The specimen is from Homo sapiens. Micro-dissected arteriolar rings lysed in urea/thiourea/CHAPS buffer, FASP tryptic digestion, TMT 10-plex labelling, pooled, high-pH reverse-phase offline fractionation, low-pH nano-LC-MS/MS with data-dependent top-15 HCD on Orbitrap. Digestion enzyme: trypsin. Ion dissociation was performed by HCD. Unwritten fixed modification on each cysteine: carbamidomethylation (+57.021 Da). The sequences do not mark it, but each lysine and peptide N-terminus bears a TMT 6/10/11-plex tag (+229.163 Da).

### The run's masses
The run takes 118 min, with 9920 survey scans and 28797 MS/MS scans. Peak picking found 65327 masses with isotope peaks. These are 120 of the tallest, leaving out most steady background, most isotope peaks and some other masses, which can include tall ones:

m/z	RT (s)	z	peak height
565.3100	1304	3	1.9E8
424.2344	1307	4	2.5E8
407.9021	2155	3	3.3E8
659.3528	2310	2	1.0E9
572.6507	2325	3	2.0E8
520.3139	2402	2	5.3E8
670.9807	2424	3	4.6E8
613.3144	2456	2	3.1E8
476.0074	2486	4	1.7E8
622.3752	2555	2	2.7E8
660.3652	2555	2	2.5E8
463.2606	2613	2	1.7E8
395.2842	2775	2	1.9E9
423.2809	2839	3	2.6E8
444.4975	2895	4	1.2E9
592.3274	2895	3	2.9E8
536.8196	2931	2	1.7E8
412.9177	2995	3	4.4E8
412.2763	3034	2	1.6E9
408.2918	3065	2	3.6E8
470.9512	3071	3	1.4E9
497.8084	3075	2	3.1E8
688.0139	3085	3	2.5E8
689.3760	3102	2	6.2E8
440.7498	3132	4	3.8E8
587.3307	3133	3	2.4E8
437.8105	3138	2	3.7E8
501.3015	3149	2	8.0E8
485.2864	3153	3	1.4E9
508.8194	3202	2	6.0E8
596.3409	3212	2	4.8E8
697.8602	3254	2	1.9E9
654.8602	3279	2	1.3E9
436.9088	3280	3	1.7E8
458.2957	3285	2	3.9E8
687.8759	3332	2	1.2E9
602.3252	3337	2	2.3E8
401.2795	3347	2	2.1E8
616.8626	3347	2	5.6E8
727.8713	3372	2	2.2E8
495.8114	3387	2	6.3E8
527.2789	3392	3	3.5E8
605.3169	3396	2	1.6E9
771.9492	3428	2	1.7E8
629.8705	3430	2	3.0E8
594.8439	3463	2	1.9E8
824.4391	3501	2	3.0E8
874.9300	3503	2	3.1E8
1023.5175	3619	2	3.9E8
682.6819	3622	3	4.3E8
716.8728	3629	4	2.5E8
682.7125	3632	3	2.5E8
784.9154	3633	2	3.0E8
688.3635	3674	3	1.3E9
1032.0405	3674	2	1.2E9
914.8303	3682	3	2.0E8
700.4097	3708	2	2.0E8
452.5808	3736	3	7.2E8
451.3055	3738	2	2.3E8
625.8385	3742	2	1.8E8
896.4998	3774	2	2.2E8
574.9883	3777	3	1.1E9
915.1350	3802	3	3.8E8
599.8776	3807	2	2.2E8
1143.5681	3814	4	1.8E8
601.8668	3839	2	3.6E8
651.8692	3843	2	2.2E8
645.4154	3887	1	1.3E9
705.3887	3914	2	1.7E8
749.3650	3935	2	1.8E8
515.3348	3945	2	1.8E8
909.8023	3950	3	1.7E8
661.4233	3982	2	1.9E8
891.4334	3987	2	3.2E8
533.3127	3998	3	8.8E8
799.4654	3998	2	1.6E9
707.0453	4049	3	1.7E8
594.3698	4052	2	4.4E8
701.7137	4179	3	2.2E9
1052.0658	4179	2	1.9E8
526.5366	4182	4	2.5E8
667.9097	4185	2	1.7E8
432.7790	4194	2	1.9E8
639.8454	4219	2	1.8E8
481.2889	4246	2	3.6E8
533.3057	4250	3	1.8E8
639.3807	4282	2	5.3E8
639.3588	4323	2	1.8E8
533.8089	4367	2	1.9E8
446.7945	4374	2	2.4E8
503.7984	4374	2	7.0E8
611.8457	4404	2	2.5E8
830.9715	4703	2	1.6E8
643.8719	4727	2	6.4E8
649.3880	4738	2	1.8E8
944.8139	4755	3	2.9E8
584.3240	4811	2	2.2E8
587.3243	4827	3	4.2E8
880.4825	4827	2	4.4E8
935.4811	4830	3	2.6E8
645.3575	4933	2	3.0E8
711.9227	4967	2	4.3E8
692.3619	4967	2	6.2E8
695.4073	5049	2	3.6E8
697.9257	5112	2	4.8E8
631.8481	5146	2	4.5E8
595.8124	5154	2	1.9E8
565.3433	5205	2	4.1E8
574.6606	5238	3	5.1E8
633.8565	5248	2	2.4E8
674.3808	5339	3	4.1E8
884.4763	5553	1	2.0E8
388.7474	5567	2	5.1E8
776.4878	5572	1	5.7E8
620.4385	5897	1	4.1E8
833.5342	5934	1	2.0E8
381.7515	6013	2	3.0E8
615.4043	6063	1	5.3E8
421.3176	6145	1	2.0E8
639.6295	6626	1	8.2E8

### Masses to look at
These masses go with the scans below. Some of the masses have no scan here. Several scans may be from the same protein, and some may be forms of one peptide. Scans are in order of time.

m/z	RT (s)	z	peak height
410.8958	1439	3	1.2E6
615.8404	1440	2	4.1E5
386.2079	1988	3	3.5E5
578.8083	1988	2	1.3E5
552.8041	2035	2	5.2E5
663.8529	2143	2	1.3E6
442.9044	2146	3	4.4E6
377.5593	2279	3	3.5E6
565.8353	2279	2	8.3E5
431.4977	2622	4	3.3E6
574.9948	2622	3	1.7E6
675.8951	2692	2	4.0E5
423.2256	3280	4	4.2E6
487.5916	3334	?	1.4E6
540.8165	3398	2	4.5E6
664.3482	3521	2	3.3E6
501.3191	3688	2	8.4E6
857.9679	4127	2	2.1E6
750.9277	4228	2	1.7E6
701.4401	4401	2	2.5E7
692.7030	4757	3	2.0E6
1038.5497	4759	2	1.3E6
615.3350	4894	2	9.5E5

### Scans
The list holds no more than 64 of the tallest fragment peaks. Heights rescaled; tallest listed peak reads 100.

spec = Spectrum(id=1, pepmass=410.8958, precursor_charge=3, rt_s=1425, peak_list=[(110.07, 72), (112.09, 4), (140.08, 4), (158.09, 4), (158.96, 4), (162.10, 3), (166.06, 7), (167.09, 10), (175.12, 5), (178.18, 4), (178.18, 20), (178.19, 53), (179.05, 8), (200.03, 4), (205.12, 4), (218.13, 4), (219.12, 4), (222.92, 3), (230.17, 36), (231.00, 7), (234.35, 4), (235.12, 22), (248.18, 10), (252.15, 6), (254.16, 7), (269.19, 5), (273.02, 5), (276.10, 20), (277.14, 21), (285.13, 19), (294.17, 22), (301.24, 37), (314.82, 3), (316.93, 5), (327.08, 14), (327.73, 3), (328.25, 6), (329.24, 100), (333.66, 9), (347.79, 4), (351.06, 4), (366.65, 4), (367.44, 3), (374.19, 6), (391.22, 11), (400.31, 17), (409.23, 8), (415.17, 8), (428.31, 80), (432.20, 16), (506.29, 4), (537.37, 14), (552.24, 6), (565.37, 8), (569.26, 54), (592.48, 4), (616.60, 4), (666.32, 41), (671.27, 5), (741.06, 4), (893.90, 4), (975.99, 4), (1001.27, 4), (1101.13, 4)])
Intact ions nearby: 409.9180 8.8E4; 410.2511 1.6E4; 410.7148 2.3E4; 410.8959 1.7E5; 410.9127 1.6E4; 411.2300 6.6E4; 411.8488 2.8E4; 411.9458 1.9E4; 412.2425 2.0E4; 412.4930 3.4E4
Assignment: VVHPHRPC
Confidence in the match: confident
Protein: Unconventional myosin-Ic (MYO1C, O00159)
Interpreted peaks:
179.05 → y1
276.10 → y2
432.20 → y3
569.26 → y4
285.13 → y4^2+
666.32 → y5
333.66 → y5^2+
329.24 → b1
428.31 → b2
565.37 → b3
415.17 → y3-17
552.24 → y4-17
301.24 → a1
400.31 → a2
537.37 → a3
235.12 → int. HP
254.16 → int. RP
294.17 → int. HR
391.22 → int. PHR
110.07 → immonium H
112.09 → immonium R-17
230.17 → whole tag

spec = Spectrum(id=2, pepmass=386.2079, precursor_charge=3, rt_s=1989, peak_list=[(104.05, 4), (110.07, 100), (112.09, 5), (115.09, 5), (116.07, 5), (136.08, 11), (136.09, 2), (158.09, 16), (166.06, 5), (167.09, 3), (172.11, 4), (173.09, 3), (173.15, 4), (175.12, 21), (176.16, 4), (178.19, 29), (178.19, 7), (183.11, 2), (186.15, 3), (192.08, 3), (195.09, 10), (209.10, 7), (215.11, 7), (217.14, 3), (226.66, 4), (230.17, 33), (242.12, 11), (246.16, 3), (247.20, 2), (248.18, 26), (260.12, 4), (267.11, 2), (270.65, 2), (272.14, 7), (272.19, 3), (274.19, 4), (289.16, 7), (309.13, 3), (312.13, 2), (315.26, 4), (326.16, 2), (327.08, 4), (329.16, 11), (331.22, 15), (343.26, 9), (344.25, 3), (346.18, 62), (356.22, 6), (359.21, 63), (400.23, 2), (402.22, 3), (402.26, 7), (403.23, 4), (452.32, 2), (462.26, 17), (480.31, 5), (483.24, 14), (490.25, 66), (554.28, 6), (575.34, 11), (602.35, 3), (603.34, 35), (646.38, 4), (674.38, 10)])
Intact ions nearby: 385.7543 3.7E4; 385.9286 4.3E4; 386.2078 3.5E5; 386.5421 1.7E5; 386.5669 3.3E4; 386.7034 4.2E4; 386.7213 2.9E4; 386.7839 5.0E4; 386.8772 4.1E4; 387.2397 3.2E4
Assignment: EMLAHGGGR
Confidence in the match: confident
Protein: Mitochondrial intermediate peptidase (MIPEP, Q99797)
Interpreted peaks:
175.12 → y1
289.16 → y3
346.18 → y4
483.24 → y5
242.12 → y5^2+
554.28 → y6
359.21 → b1
490.25 → b2
603.34 → b3
674.38 → b4
158.09 → y1-17
215.11 → y2-17
272.14 → y3-17
329.16 → y4-17
331.22 → a1
462.26 → a2
575.34 → a3
646.38 → a4
167.09 → int. HG-28
195.09 → int. HG
209.10 → int. AH
309.13 → int. HGGG
104.05 → immonium M
110.07 → immonium H
112.09 → immonium R-17
230.17 → whole tag

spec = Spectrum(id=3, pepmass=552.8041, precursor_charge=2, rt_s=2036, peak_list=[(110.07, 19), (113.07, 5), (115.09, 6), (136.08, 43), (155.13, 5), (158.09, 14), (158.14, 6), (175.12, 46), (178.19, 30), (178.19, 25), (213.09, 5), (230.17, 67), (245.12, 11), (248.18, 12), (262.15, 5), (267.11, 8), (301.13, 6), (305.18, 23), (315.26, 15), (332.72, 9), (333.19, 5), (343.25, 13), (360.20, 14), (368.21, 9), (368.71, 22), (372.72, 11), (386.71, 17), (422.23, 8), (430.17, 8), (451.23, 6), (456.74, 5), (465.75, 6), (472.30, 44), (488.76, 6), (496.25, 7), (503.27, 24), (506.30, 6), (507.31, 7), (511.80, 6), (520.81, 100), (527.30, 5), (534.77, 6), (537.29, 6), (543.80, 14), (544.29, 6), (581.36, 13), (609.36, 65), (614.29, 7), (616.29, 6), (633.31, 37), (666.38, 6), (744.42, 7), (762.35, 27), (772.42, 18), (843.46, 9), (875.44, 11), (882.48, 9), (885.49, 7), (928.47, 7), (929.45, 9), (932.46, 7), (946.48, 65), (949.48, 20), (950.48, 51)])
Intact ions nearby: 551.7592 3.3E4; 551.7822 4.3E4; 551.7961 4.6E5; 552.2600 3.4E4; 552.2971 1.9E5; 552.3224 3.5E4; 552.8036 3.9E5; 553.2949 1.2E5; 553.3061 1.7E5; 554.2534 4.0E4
Assignment: IEHYASR
Confidence in the match: confident
Protein: Dystrophin (DMD, P11532)
Interpreted peaks:
175.12 → y1
262.15 → y2
333.19 → y3
496.25 → y4
633.31 → y5
762.35 → y6
343.25 → b1
472.30 → b2
609.36 → b3
772.42 → b4
386.71 → b4^2+
843.46 → b5
422.23 → b5^2+
465.75 → b6^2+
158.09 → y1-17
245.12 → y2-17
616.29 → y5-17
456.74 → b6-18^2+
315.26 → a1
581.36 → a3
744.42 → a4
543.80 → parent-18^2+
544.29 → parent-17^2+
267.11 → int. EH
301.13 → int. HY
430.17 → int. EHY
110.07 → immonium H
136.08 → immonium Y
230.17 → whole tag

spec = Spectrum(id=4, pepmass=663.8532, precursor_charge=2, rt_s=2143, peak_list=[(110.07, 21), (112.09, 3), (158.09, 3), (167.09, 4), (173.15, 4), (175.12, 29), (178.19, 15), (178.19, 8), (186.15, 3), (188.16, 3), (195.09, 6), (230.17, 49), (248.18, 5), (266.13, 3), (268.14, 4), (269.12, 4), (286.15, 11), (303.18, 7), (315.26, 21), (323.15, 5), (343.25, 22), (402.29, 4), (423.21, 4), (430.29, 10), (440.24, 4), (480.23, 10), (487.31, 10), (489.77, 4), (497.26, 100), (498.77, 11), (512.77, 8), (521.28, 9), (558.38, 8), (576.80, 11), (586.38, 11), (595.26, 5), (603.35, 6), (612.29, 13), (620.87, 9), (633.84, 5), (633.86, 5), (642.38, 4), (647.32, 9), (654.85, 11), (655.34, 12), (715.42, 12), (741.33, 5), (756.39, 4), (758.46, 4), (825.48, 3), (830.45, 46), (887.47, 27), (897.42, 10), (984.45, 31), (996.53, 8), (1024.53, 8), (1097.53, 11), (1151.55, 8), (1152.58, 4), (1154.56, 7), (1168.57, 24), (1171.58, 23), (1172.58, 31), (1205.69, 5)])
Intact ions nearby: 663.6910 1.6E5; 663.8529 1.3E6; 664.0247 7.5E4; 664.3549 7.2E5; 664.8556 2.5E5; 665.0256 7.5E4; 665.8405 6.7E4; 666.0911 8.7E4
Assignment: LSGVEDGHQR
Confidence in the match: confident
Protein: Collagen alpha-1(XV) chain (COL15A1, P39059)
Interpreted peaks:
175.12 → y1
303.18 → y2
440.24 → y3
497.26 → y4
612.29 → y5
741.33 → y6
897.42 → y8
984.45 → y9
343.25 → b1
430.29 → b2
487.31 → b3
586.38 → b4
715.42 → b5
830.45 → b6
887.47 → b7
1024.53 → b8
512.77 → b8^2+
1152.58 → b9
576.80 → b9^2+
158.09 → y1-17
286.15 → y2-17
423.21 → y3-17
480.23 → y4-17
595.26 → y5-17
315.26 → a1
402.29 → a2
558.38 → a4
996.53 → a8
654.85 → parent-18^2+
655.34 → parent-17^2+
167.09 → int. GH-28
195.09 → int. GH
266.13 → int. HQ
323.15 → int. GHQ
110.07 → immonium H
112.09 → immonium R-17
230.17 → whole tag

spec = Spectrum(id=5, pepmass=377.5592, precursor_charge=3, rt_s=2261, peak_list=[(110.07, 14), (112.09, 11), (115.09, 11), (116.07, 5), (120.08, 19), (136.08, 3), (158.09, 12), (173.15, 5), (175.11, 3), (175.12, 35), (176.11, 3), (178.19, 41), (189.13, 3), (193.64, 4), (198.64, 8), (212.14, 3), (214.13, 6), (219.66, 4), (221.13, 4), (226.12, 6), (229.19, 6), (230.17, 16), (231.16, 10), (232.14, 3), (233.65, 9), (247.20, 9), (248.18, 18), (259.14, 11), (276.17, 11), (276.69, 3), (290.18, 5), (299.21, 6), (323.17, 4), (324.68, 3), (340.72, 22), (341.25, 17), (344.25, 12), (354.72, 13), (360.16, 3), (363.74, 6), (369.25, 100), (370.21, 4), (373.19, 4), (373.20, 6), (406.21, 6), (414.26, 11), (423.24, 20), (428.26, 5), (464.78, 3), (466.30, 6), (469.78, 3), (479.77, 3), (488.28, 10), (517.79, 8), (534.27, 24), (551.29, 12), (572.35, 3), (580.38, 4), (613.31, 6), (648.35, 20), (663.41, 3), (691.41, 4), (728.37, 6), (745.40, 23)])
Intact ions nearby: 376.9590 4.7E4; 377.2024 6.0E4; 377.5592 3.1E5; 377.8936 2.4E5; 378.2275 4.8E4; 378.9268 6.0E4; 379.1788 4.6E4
Assignment: RPPQFTR
Confidence in the match: confident
Protein: Eosinophil cationic protein (RNASE3, P12724)
Interpreted peaks:
175.12 → y1
276.17 → y2
423.24 → y3
551.29 → y4
648.35 → y5
324.68 → y5^2+
745.40 → y6
373.20 → y6^2+
193.64 → b1^2+
580.38 → b3
354.72 → b4^2+
428.26 → b5^2+
158.09 → y1-17
259.14 → y2-17
406.21 → y3-17
534.27 → y4-17
728.37 → y6-17
466.30 → b2-17
233.65 → b2-17^2+
691.41 → b4-17
469.78 → b6-18^2+
323.17 → int. PPQ
373.19 → int. PQF
112.09 → immonium R-17
120.08 → immonium F
230.17 → whole tag

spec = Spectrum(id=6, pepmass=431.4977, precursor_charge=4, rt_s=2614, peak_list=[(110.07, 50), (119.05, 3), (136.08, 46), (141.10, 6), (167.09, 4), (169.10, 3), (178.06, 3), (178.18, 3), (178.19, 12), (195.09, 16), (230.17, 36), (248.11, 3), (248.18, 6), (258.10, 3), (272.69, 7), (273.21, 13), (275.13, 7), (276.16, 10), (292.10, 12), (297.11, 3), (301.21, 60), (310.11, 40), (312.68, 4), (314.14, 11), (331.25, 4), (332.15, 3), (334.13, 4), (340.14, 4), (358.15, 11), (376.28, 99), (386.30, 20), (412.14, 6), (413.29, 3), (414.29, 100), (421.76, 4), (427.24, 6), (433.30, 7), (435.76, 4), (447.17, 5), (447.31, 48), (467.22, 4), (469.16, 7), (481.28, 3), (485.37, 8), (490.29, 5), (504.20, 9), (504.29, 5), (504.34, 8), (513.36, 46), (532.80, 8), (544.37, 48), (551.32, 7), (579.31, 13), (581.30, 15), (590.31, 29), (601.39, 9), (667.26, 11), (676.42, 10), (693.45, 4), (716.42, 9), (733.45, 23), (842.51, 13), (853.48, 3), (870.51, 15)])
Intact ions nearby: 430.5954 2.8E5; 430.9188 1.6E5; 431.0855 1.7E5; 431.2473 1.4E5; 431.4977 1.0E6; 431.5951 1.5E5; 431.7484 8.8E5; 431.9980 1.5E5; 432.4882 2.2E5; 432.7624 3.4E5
Assignment: ALVYGHHGDPAK
Confidence in the match: confident
Protein: Enoyl-[acyl-carrier-protein] reductase, mitochondrial (MECR, Q9BV79)
Interpreted peaks:
376.28 → y1
447.31 → y2
544.37 → y3
272.69 → y3^2+
716.42 → y5
853.48 → y6
427.24 → y6^2+
301.21 → b1
414.29 → b2
513.36 → b3
676.42 → b4
733.45 → b5
870.51 → b6
435.76 → b6^2+
504.29 → b7^2+
532.80 → b8^2+
590.31 → b9^2+
581.30 → b9-18^2+
273.21 → a1
386.30 → a2
485.37 → a3
842.51 → a6
141.10 → int. PA-28
167.09 → int. GH-28
169.10 → int. PA
195.09 → int. GH
275.13 → int. HH
310.11 → int. HGD
332.15 → int. GHH
358.15 → int. YGH
447.17 → int. HHGD
110.07 → immonium H
136.08 → immonium Y
230.17 → whole tag

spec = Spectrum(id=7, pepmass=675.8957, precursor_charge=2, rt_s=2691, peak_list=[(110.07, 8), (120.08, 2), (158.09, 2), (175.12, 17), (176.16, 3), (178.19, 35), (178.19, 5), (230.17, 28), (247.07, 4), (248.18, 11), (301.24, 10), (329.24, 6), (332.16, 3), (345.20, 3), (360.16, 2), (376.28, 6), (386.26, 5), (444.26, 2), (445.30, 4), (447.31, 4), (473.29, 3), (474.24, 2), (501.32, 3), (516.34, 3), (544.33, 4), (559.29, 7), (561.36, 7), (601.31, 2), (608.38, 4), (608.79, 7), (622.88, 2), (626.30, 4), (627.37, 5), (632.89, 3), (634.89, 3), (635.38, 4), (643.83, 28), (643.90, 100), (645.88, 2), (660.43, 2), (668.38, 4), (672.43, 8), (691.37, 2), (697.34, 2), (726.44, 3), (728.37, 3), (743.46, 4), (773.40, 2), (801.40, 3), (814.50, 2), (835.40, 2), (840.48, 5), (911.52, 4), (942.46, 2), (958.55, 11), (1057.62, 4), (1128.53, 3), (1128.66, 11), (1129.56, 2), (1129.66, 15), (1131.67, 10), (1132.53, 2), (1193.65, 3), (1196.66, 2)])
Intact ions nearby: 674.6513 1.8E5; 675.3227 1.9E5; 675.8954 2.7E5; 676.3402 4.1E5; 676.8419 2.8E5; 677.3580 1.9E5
Assignment: VGSAM[+15.9949]VNAK
Confidence in the match: fairly confident
Protein: Coagulation factor XIII A chain (F13A1, P00488)
Interpreted peaks:
376.28 → y1
447.31 → y2
561.36 → y3
660.43 → y4
329.24 → b1
386.26 → b2
473.29 → b3
544.33 → b4
691.37 → b5
743.46 → y5-64
814.50 → y6-64
958.55 → y8-64
627.37 → b5-64
726.44 → b6-64
840.48 → b7-64
911.52 → b8-64
301.24 → a1
445.30 → a3
516.34 → a4
643.90 → parent-64^2+
230.17 → whole tag

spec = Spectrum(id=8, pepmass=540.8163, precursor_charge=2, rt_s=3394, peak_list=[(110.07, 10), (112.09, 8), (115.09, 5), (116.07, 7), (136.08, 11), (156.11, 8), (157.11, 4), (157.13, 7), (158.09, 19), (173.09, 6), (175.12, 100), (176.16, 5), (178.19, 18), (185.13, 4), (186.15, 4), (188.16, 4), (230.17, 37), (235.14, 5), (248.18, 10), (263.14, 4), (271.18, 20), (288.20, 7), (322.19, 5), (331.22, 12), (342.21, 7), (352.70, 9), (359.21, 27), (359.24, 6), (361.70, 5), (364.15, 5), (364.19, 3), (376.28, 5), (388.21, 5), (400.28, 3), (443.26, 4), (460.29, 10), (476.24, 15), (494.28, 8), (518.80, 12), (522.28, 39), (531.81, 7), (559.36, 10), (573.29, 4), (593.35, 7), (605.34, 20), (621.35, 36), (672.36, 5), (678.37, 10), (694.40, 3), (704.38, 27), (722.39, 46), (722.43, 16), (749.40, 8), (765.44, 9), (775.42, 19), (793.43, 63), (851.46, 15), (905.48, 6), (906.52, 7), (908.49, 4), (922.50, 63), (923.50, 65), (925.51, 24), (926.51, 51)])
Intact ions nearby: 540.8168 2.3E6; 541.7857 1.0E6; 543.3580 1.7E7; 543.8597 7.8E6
Assignment: EYVTAIR
Confidence in the match: confident
Protein: Serotransferrin (TF, P02787)
Interpreted peaks:
175.12 → y1
288.20 → y2
359.24 → y3
460.29 → y4
559.36 → y5
722.43 → y6
359.21 → b1
522.28 → b2
621.35 → b3
722.39 → b4
793.43 → b5
906.52 → b6
157.11 → y1-18
158.09 → y1-17
271.18 → y2-17
342.21 → y3-17
443.26 → y4-17
704.38 → b4-18
775.42 → b5-18
331.22 → a1
494.28 → a2
593.35 → a3
694.40 → a4
765.44 → a5
531.81 → parent-18^2+
157.13 → int. AI-28
173.09 → int. TA
185.13 → int. AI
235.14 → int. YV-28
263.14 → int. YV
364.19 → int. YVT
112.09 → immonium R-17
136.08 → immonium Y
230.17 → whole tag

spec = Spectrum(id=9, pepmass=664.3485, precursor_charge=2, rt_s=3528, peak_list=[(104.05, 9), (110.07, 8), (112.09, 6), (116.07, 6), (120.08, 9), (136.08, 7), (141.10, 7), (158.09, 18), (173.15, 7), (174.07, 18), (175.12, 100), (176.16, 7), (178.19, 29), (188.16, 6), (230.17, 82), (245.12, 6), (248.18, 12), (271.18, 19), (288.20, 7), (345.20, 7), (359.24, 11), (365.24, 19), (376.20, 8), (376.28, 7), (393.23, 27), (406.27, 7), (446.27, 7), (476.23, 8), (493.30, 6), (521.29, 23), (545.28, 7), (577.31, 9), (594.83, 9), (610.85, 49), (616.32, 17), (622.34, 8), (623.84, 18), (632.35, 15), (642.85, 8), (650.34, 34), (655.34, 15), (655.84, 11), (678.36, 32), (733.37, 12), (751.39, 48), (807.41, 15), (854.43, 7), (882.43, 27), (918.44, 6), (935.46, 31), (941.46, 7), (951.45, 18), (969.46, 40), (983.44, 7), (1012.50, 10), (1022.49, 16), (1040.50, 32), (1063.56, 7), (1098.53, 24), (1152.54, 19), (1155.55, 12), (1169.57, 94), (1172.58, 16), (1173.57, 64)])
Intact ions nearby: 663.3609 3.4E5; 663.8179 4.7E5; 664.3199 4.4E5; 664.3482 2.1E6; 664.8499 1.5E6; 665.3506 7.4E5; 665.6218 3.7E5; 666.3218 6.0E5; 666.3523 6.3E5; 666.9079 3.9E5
Assignment: YQETMSAIR
Confidence in the match: confident
Protein: Dystrophin (DMD, P11532)
Interpreted peaks:
175.12 → y1
288.20 → y2
359.24 → y3
446.27 → y4
577.31 → y5
678.36 → y6
807.41 → y7
935.46 → y8
393.23 → b1
521.29 → b2
650.34 → b3
751.39 → b4
882.43 → b5
969.46 → b6
1040.50 → b7
158.09 → y1-17
271.18 → y2-17
918.44 → y8-17
733.37 → b4-18
951.45 → b6-18
1022.49 → b7-18
365.24 → a1
493.30 → a2
622.34 → a3
854.43 → a5
941.46 → a6
1012.50 → a7
655.34 → parent-18^2+
655.84 → parent-17^2+
104.05 → immonium M
112.09 → immonium R-17
136.08 → immonium Y
230.17 → whole tag

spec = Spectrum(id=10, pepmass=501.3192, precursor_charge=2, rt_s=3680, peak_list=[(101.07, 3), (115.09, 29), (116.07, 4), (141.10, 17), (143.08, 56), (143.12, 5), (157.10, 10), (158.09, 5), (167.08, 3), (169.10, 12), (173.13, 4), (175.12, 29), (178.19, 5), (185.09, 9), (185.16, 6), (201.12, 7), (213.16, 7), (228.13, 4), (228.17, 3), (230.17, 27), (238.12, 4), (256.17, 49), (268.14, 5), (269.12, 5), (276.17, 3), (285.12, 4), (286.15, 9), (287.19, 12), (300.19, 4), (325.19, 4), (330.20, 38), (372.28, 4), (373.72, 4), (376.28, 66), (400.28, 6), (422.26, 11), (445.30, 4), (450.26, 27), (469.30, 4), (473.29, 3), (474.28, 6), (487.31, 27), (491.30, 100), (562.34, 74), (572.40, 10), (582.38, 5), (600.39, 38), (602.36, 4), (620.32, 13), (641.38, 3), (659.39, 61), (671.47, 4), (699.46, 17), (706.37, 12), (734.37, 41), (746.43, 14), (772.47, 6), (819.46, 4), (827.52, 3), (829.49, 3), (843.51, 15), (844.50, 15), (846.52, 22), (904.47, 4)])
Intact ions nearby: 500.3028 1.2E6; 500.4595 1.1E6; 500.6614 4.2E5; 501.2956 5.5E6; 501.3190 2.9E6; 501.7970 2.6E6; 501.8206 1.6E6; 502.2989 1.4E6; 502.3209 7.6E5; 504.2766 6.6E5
Assignment: LGSLNLR
Confidence in the match: fairly confident
Protein: Dystrophin (DMD, P11532)
Interpreted peaks:
175.12 → y1
602.36 → y5
400.28 → b2
487.31 → b3
600.39 → b4
827.52 → b6
158.09 → y1-17
469.30 → b3-18
582.38 → b4-18
372.28 → a2
572.40 → a4
230.17 → whole tag

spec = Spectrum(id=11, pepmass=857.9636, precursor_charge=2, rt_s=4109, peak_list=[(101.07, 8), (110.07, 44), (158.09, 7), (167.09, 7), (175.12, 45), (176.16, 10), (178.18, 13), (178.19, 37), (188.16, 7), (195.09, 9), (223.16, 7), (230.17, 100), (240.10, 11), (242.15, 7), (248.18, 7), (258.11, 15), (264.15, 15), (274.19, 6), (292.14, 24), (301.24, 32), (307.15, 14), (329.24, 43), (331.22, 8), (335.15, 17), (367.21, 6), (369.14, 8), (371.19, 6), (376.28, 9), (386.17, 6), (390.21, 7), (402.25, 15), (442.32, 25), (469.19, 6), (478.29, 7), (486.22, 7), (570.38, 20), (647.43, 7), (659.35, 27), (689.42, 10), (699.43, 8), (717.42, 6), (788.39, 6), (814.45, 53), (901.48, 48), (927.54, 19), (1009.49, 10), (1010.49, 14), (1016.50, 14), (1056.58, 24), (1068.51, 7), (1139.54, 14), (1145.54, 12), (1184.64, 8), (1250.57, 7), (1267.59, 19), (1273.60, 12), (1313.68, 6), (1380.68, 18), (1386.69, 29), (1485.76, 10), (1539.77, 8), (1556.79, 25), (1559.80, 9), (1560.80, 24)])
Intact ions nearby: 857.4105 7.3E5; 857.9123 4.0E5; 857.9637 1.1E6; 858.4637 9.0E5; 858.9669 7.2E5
Assignment: VLQEDLEQEQVR
Confidence in the match: confident
Protein: Dystrophin (DMD, P11532)
Interpreted peaks:
175.12 → y1
274.19 → y2
402.25 → y3
659.35 → y5
788.39 → y6
901.48 → y7
1016.50 → y8
1145.54 → y9
1273.60 → y10
1386.69 → y11
329.24 → b1
442.32 → b2
570.38 → b3
699.43 → b4
814.45 → b5
927.54 → b6
1056.58 → b7
1184.64 → b8
1313.68 → b9
158.09 → y1-17
301.24 → a1
240.10 → int. QE-18
242.15 → int. LQ
258.11 → int. QE
371.19 → int. LQE
386.17 → int. QEQ
486.22 → int. LQED
101.07 → immonium Q
230.17 → whole tag

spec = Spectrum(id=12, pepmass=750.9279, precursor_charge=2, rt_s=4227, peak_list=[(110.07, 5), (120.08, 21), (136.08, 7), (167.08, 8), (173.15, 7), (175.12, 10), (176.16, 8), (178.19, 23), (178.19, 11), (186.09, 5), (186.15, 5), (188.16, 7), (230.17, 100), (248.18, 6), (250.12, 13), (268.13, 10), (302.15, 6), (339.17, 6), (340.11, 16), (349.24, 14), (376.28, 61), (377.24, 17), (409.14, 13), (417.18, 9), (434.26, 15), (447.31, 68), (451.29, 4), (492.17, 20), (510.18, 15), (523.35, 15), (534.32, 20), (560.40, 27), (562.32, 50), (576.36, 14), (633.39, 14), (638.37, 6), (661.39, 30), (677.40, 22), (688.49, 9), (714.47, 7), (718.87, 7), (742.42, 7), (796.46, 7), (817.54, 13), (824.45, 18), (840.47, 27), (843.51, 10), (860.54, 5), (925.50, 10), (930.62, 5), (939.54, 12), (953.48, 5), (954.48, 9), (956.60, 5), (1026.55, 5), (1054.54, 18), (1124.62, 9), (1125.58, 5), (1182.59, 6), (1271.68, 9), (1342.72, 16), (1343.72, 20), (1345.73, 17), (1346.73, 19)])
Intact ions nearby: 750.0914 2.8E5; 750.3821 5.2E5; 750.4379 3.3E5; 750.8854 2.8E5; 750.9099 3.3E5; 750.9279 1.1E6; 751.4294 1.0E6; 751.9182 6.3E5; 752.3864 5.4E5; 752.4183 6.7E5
Assignment: FGQVYTEAK
Confidence in the match: confident
Protein: Dolichyl-diphosphooligosaccharide--protein glycosyltransferase subunit STT3A (STT3A, P46977)
Interpreted peaks:
376.28 → y1
447.31 → y2
576.36 → y3
677.40 → y4
840.47 → y5
939.54 → y6
1124.62 → y8
377.24 → b1
434.26 → b2
562.32 → b3
661.39 → b4
824.45 → b5
925.50 → b6
1054.54 → b7
1125.58 → b8
349.24 → a1
534.32 → a3
633.39 → a4
796.46 → a5
1026.55 → a7
742.42 → parent-17^2+
186.09 → int. GQ
120.08 → immonium F
136.08 → immonium Y
230.17 → whole tag

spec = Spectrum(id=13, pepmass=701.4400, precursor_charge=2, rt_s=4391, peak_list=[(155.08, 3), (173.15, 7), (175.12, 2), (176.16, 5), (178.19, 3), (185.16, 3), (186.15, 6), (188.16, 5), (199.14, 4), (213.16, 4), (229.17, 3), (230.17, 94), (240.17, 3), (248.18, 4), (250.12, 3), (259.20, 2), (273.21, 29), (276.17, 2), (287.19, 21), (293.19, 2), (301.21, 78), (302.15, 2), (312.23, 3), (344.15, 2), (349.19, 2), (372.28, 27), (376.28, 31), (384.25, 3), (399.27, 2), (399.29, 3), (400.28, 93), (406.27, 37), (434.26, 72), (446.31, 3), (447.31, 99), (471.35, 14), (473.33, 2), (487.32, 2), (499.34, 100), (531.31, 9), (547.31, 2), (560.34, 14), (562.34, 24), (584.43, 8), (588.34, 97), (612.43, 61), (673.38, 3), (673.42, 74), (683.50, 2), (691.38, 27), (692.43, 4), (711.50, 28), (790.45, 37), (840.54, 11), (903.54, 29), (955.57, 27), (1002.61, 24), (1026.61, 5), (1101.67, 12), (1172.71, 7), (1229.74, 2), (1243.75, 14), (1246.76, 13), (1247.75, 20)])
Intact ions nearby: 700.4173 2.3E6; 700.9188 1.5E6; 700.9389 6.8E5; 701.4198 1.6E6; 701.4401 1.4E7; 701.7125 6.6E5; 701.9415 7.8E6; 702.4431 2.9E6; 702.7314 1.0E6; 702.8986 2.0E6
Assignment: AVVIVEDAK
Confidence in the match: confident
Protein: Unconventional myosin-Ic (MYO1C, O00159)
Interpreted peaks:
376.28 → y1
447.31 → y2
562.34 → y3
691.38 → y4
790.45 → y5
903.54 → y6
1002.61 → y7
1101.67 → y8
301.21 → b1
400.28 → b2
499.34 → b3
612.43 → b4
711.50 → b5
840.54 → b6
955.57 → b7
1026.61 → b8
673.38 → y4-18
273.21 → a1
372.28 → a2
471.35 → a3
584.43 → a4
683.50 → a5
692.43 → parent-18^2+
185.16 → int. VI-28
199.14 → int. VV
213.16 → int. VI
312.23 → int. VVI
344.15 → int. VED
230.17 → whole tag

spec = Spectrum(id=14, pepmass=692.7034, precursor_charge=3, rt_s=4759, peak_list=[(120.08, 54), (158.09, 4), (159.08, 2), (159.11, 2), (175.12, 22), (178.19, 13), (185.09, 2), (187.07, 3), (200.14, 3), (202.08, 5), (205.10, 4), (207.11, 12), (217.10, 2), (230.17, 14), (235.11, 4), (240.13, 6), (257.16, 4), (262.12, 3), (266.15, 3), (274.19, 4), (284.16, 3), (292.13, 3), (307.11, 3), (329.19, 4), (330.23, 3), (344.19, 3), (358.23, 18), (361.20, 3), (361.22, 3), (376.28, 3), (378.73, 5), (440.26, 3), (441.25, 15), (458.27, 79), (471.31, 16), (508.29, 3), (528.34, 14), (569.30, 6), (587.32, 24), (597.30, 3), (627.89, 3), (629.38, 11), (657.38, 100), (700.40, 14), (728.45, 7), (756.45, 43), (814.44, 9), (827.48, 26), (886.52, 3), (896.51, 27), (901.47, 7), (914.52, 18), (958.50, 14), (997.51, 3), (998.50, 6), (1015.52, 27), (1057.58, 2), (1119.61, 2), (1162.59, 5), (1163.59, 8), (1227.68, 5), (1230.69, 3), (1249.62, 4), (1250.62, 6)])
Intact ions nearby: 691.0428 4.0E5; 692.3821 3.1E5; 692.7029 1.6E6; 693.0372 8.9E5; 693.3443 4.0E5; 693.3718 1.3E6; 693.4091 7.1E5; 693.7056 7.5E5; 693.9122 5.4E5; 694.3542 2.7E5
Assignment: QLGEVASFGGSNIEPSVR
Confidence in the match: confident
Protein: Dystrophin (DMD, P11532)
Interpreted peaks:
175.12 → y1
274.19 → y2
361.22 → y3
458.27 → y4
587.32 → y5
700.40 → y6
814.44 → y7
901.47 → y8
958.50 → y9
1015.52 → y10
1162.59 → y11
1249.62 → y12
358.23 → b1
471.31 → b2
528.34 → b3
657.38 → b4
756.45 → b5
827.48 → b6
914.52 → b7
158.09 → y1-17
257.16 → y2-17
344.19 → y3-17
440.26 → y4-18
441.25 → y4-17
569.30 → y5-18
997.51 → y10-18
998.50 → y10-17
896.51 → b7-18
330.23 → a1
629.38 → a4
728.45 → a5
886.52 → a7
159.08 → int. AS
185.09 → int. PS
187.07 → int. GE
202.08 → int. SN
205.10 → int. FG
207.11 → int. SF-28
217.10 → int. SF-18
235.11 → int. SF
262.12 → int. FGG
266.15 → int. PSV-18
284.16 → int. PSV
292.13 → int. SFG
120.08 → immonium F
230.17 → whole tag
1163.59 → y11 13C

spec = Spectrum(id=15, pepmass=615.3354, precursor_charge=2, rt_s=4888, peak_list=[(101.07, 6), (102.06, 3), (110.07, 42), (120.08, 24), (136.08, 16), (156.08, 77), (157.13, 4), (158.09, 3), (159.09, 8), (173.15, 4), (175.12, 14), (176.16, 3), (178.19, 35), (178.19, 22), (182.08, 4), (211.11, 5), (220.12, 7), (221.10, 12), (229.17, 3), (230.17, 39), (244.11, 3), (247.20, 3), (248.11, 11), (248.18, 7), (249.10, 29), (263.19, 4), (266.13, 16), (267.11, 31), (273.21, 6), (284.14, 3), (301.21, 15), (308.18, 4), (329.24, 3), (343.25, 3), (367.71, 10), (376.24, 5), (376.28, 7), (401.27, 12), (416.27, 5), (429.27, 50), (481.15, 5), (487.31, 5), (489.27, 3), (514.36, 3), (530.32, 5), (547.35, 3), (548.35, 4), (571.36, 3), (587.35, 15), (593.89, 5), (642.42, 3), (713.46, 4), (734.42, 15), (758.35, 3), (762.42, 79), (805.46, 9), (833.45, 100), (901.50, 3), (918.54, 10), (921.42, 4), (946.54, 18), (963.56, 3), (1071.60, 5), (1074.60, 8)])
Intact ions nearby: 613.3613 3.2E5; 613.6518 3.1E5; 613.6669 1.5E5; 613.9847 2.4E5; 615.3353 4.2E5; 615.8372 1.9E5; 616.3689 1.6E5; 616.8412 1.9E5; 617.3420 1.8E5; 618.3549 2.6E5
Assignment: AQWFAIQH
Confidence in the match: confident
Protein: Eosinophil cationic protein (RNASE3, P12724)
Interpreted peaks:
156.08 → y1
284.14 → y2
301.21 → b1
429.27 → b2
762.42 → b4
833.45 → b5
946.54 → b6
1074.60 → b7
266.13 → y2-18
267.11 → y2-17
273.21 → a1
401.27 → a2
587.35 → a3
734.42 → a4
805.46 → a5
918.54 → a6
101.07 → immonium Q
110.07 → immonium H
120.08 → immonium F
159.09 → immonium W
230.17 → whole tag

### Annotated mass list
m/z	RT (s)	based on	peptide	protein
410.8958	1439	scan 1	VVHPHRPC	MYO1C
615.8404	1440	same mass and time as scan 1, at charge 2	VVHPHRPC	MYO1C
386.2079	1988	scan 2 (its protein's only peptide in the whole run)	EMLAHGGGR	MIPEP (rests on one peptide)
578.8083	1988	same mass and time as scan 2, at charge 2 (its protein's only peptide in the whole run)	EMLAHGGGR	MIPEP (rests on one peptide)
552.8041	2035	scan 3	IEHYASR	DMD
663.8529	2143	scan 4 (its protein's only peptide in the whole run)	LSGVEDGHQR	COL15A1 (rests on one peptide)
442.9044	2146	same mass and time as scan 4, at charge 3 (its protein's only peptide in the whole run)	LSGVEDGHQR	COL15A1 (rests on one peptide)
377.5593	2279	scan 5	RPPQFTR	RNASE3
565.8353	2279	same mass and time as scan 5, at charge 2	RPPQFTR	RNASE3
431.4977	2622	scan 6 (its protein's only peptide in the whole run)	ALVYGHHGDPAK	MECR (rests on one peptide)
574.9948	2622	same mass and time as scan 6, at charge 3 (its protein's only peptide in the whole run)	ALVYGHHGDPAK	MECR (rests on one peptide)
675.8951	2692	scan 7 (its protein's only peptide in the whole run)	VGSAM[+15.9949]VNAK	F13A1 (rests on one peptide)
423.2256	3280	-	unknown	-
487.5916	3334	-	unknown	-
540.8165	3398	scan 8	EYVTAIR	TF
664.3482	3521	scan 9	YQETMSAIR	DMD
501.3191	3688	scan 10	LGSLNLR	DMD
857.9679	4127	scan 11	VLQEDLEQEQVR	DMD
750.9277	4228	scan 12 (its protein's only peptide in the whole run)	FGQVYTEAK	STT3A (rests on one peptide)
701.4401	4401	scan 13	AVVIVEDAK	MYO1C
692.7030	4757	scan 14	QLGEVASFGGSNIEPSVR	DMD
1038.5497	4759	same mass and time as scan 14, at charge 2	QLGEVASFGGSNIEPSVR	DMD
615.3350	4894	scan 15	AQWFAIQH	RNASE3

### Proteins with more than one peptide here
- Scans 1 and 13: 2 peptides of Unconventional myosin-Ic (MYO1C, O00159). These scans cover residues 16-23 and 946-954 of its 1063 residues.
- Scans 3, 9, 10, 11 and 14: 5 peptides of Dystrophin (DMD, P11532). These scans cover residues 495-506, 944-952, 2185-2191, 3247-3264 and 3437-3443 of its 3685 residues.
- Scans 5 and 15: 2 peptides of Eosinophil cationic protein (RNASE3, P12724). These scans cover residues 28-42 of its 160 residues.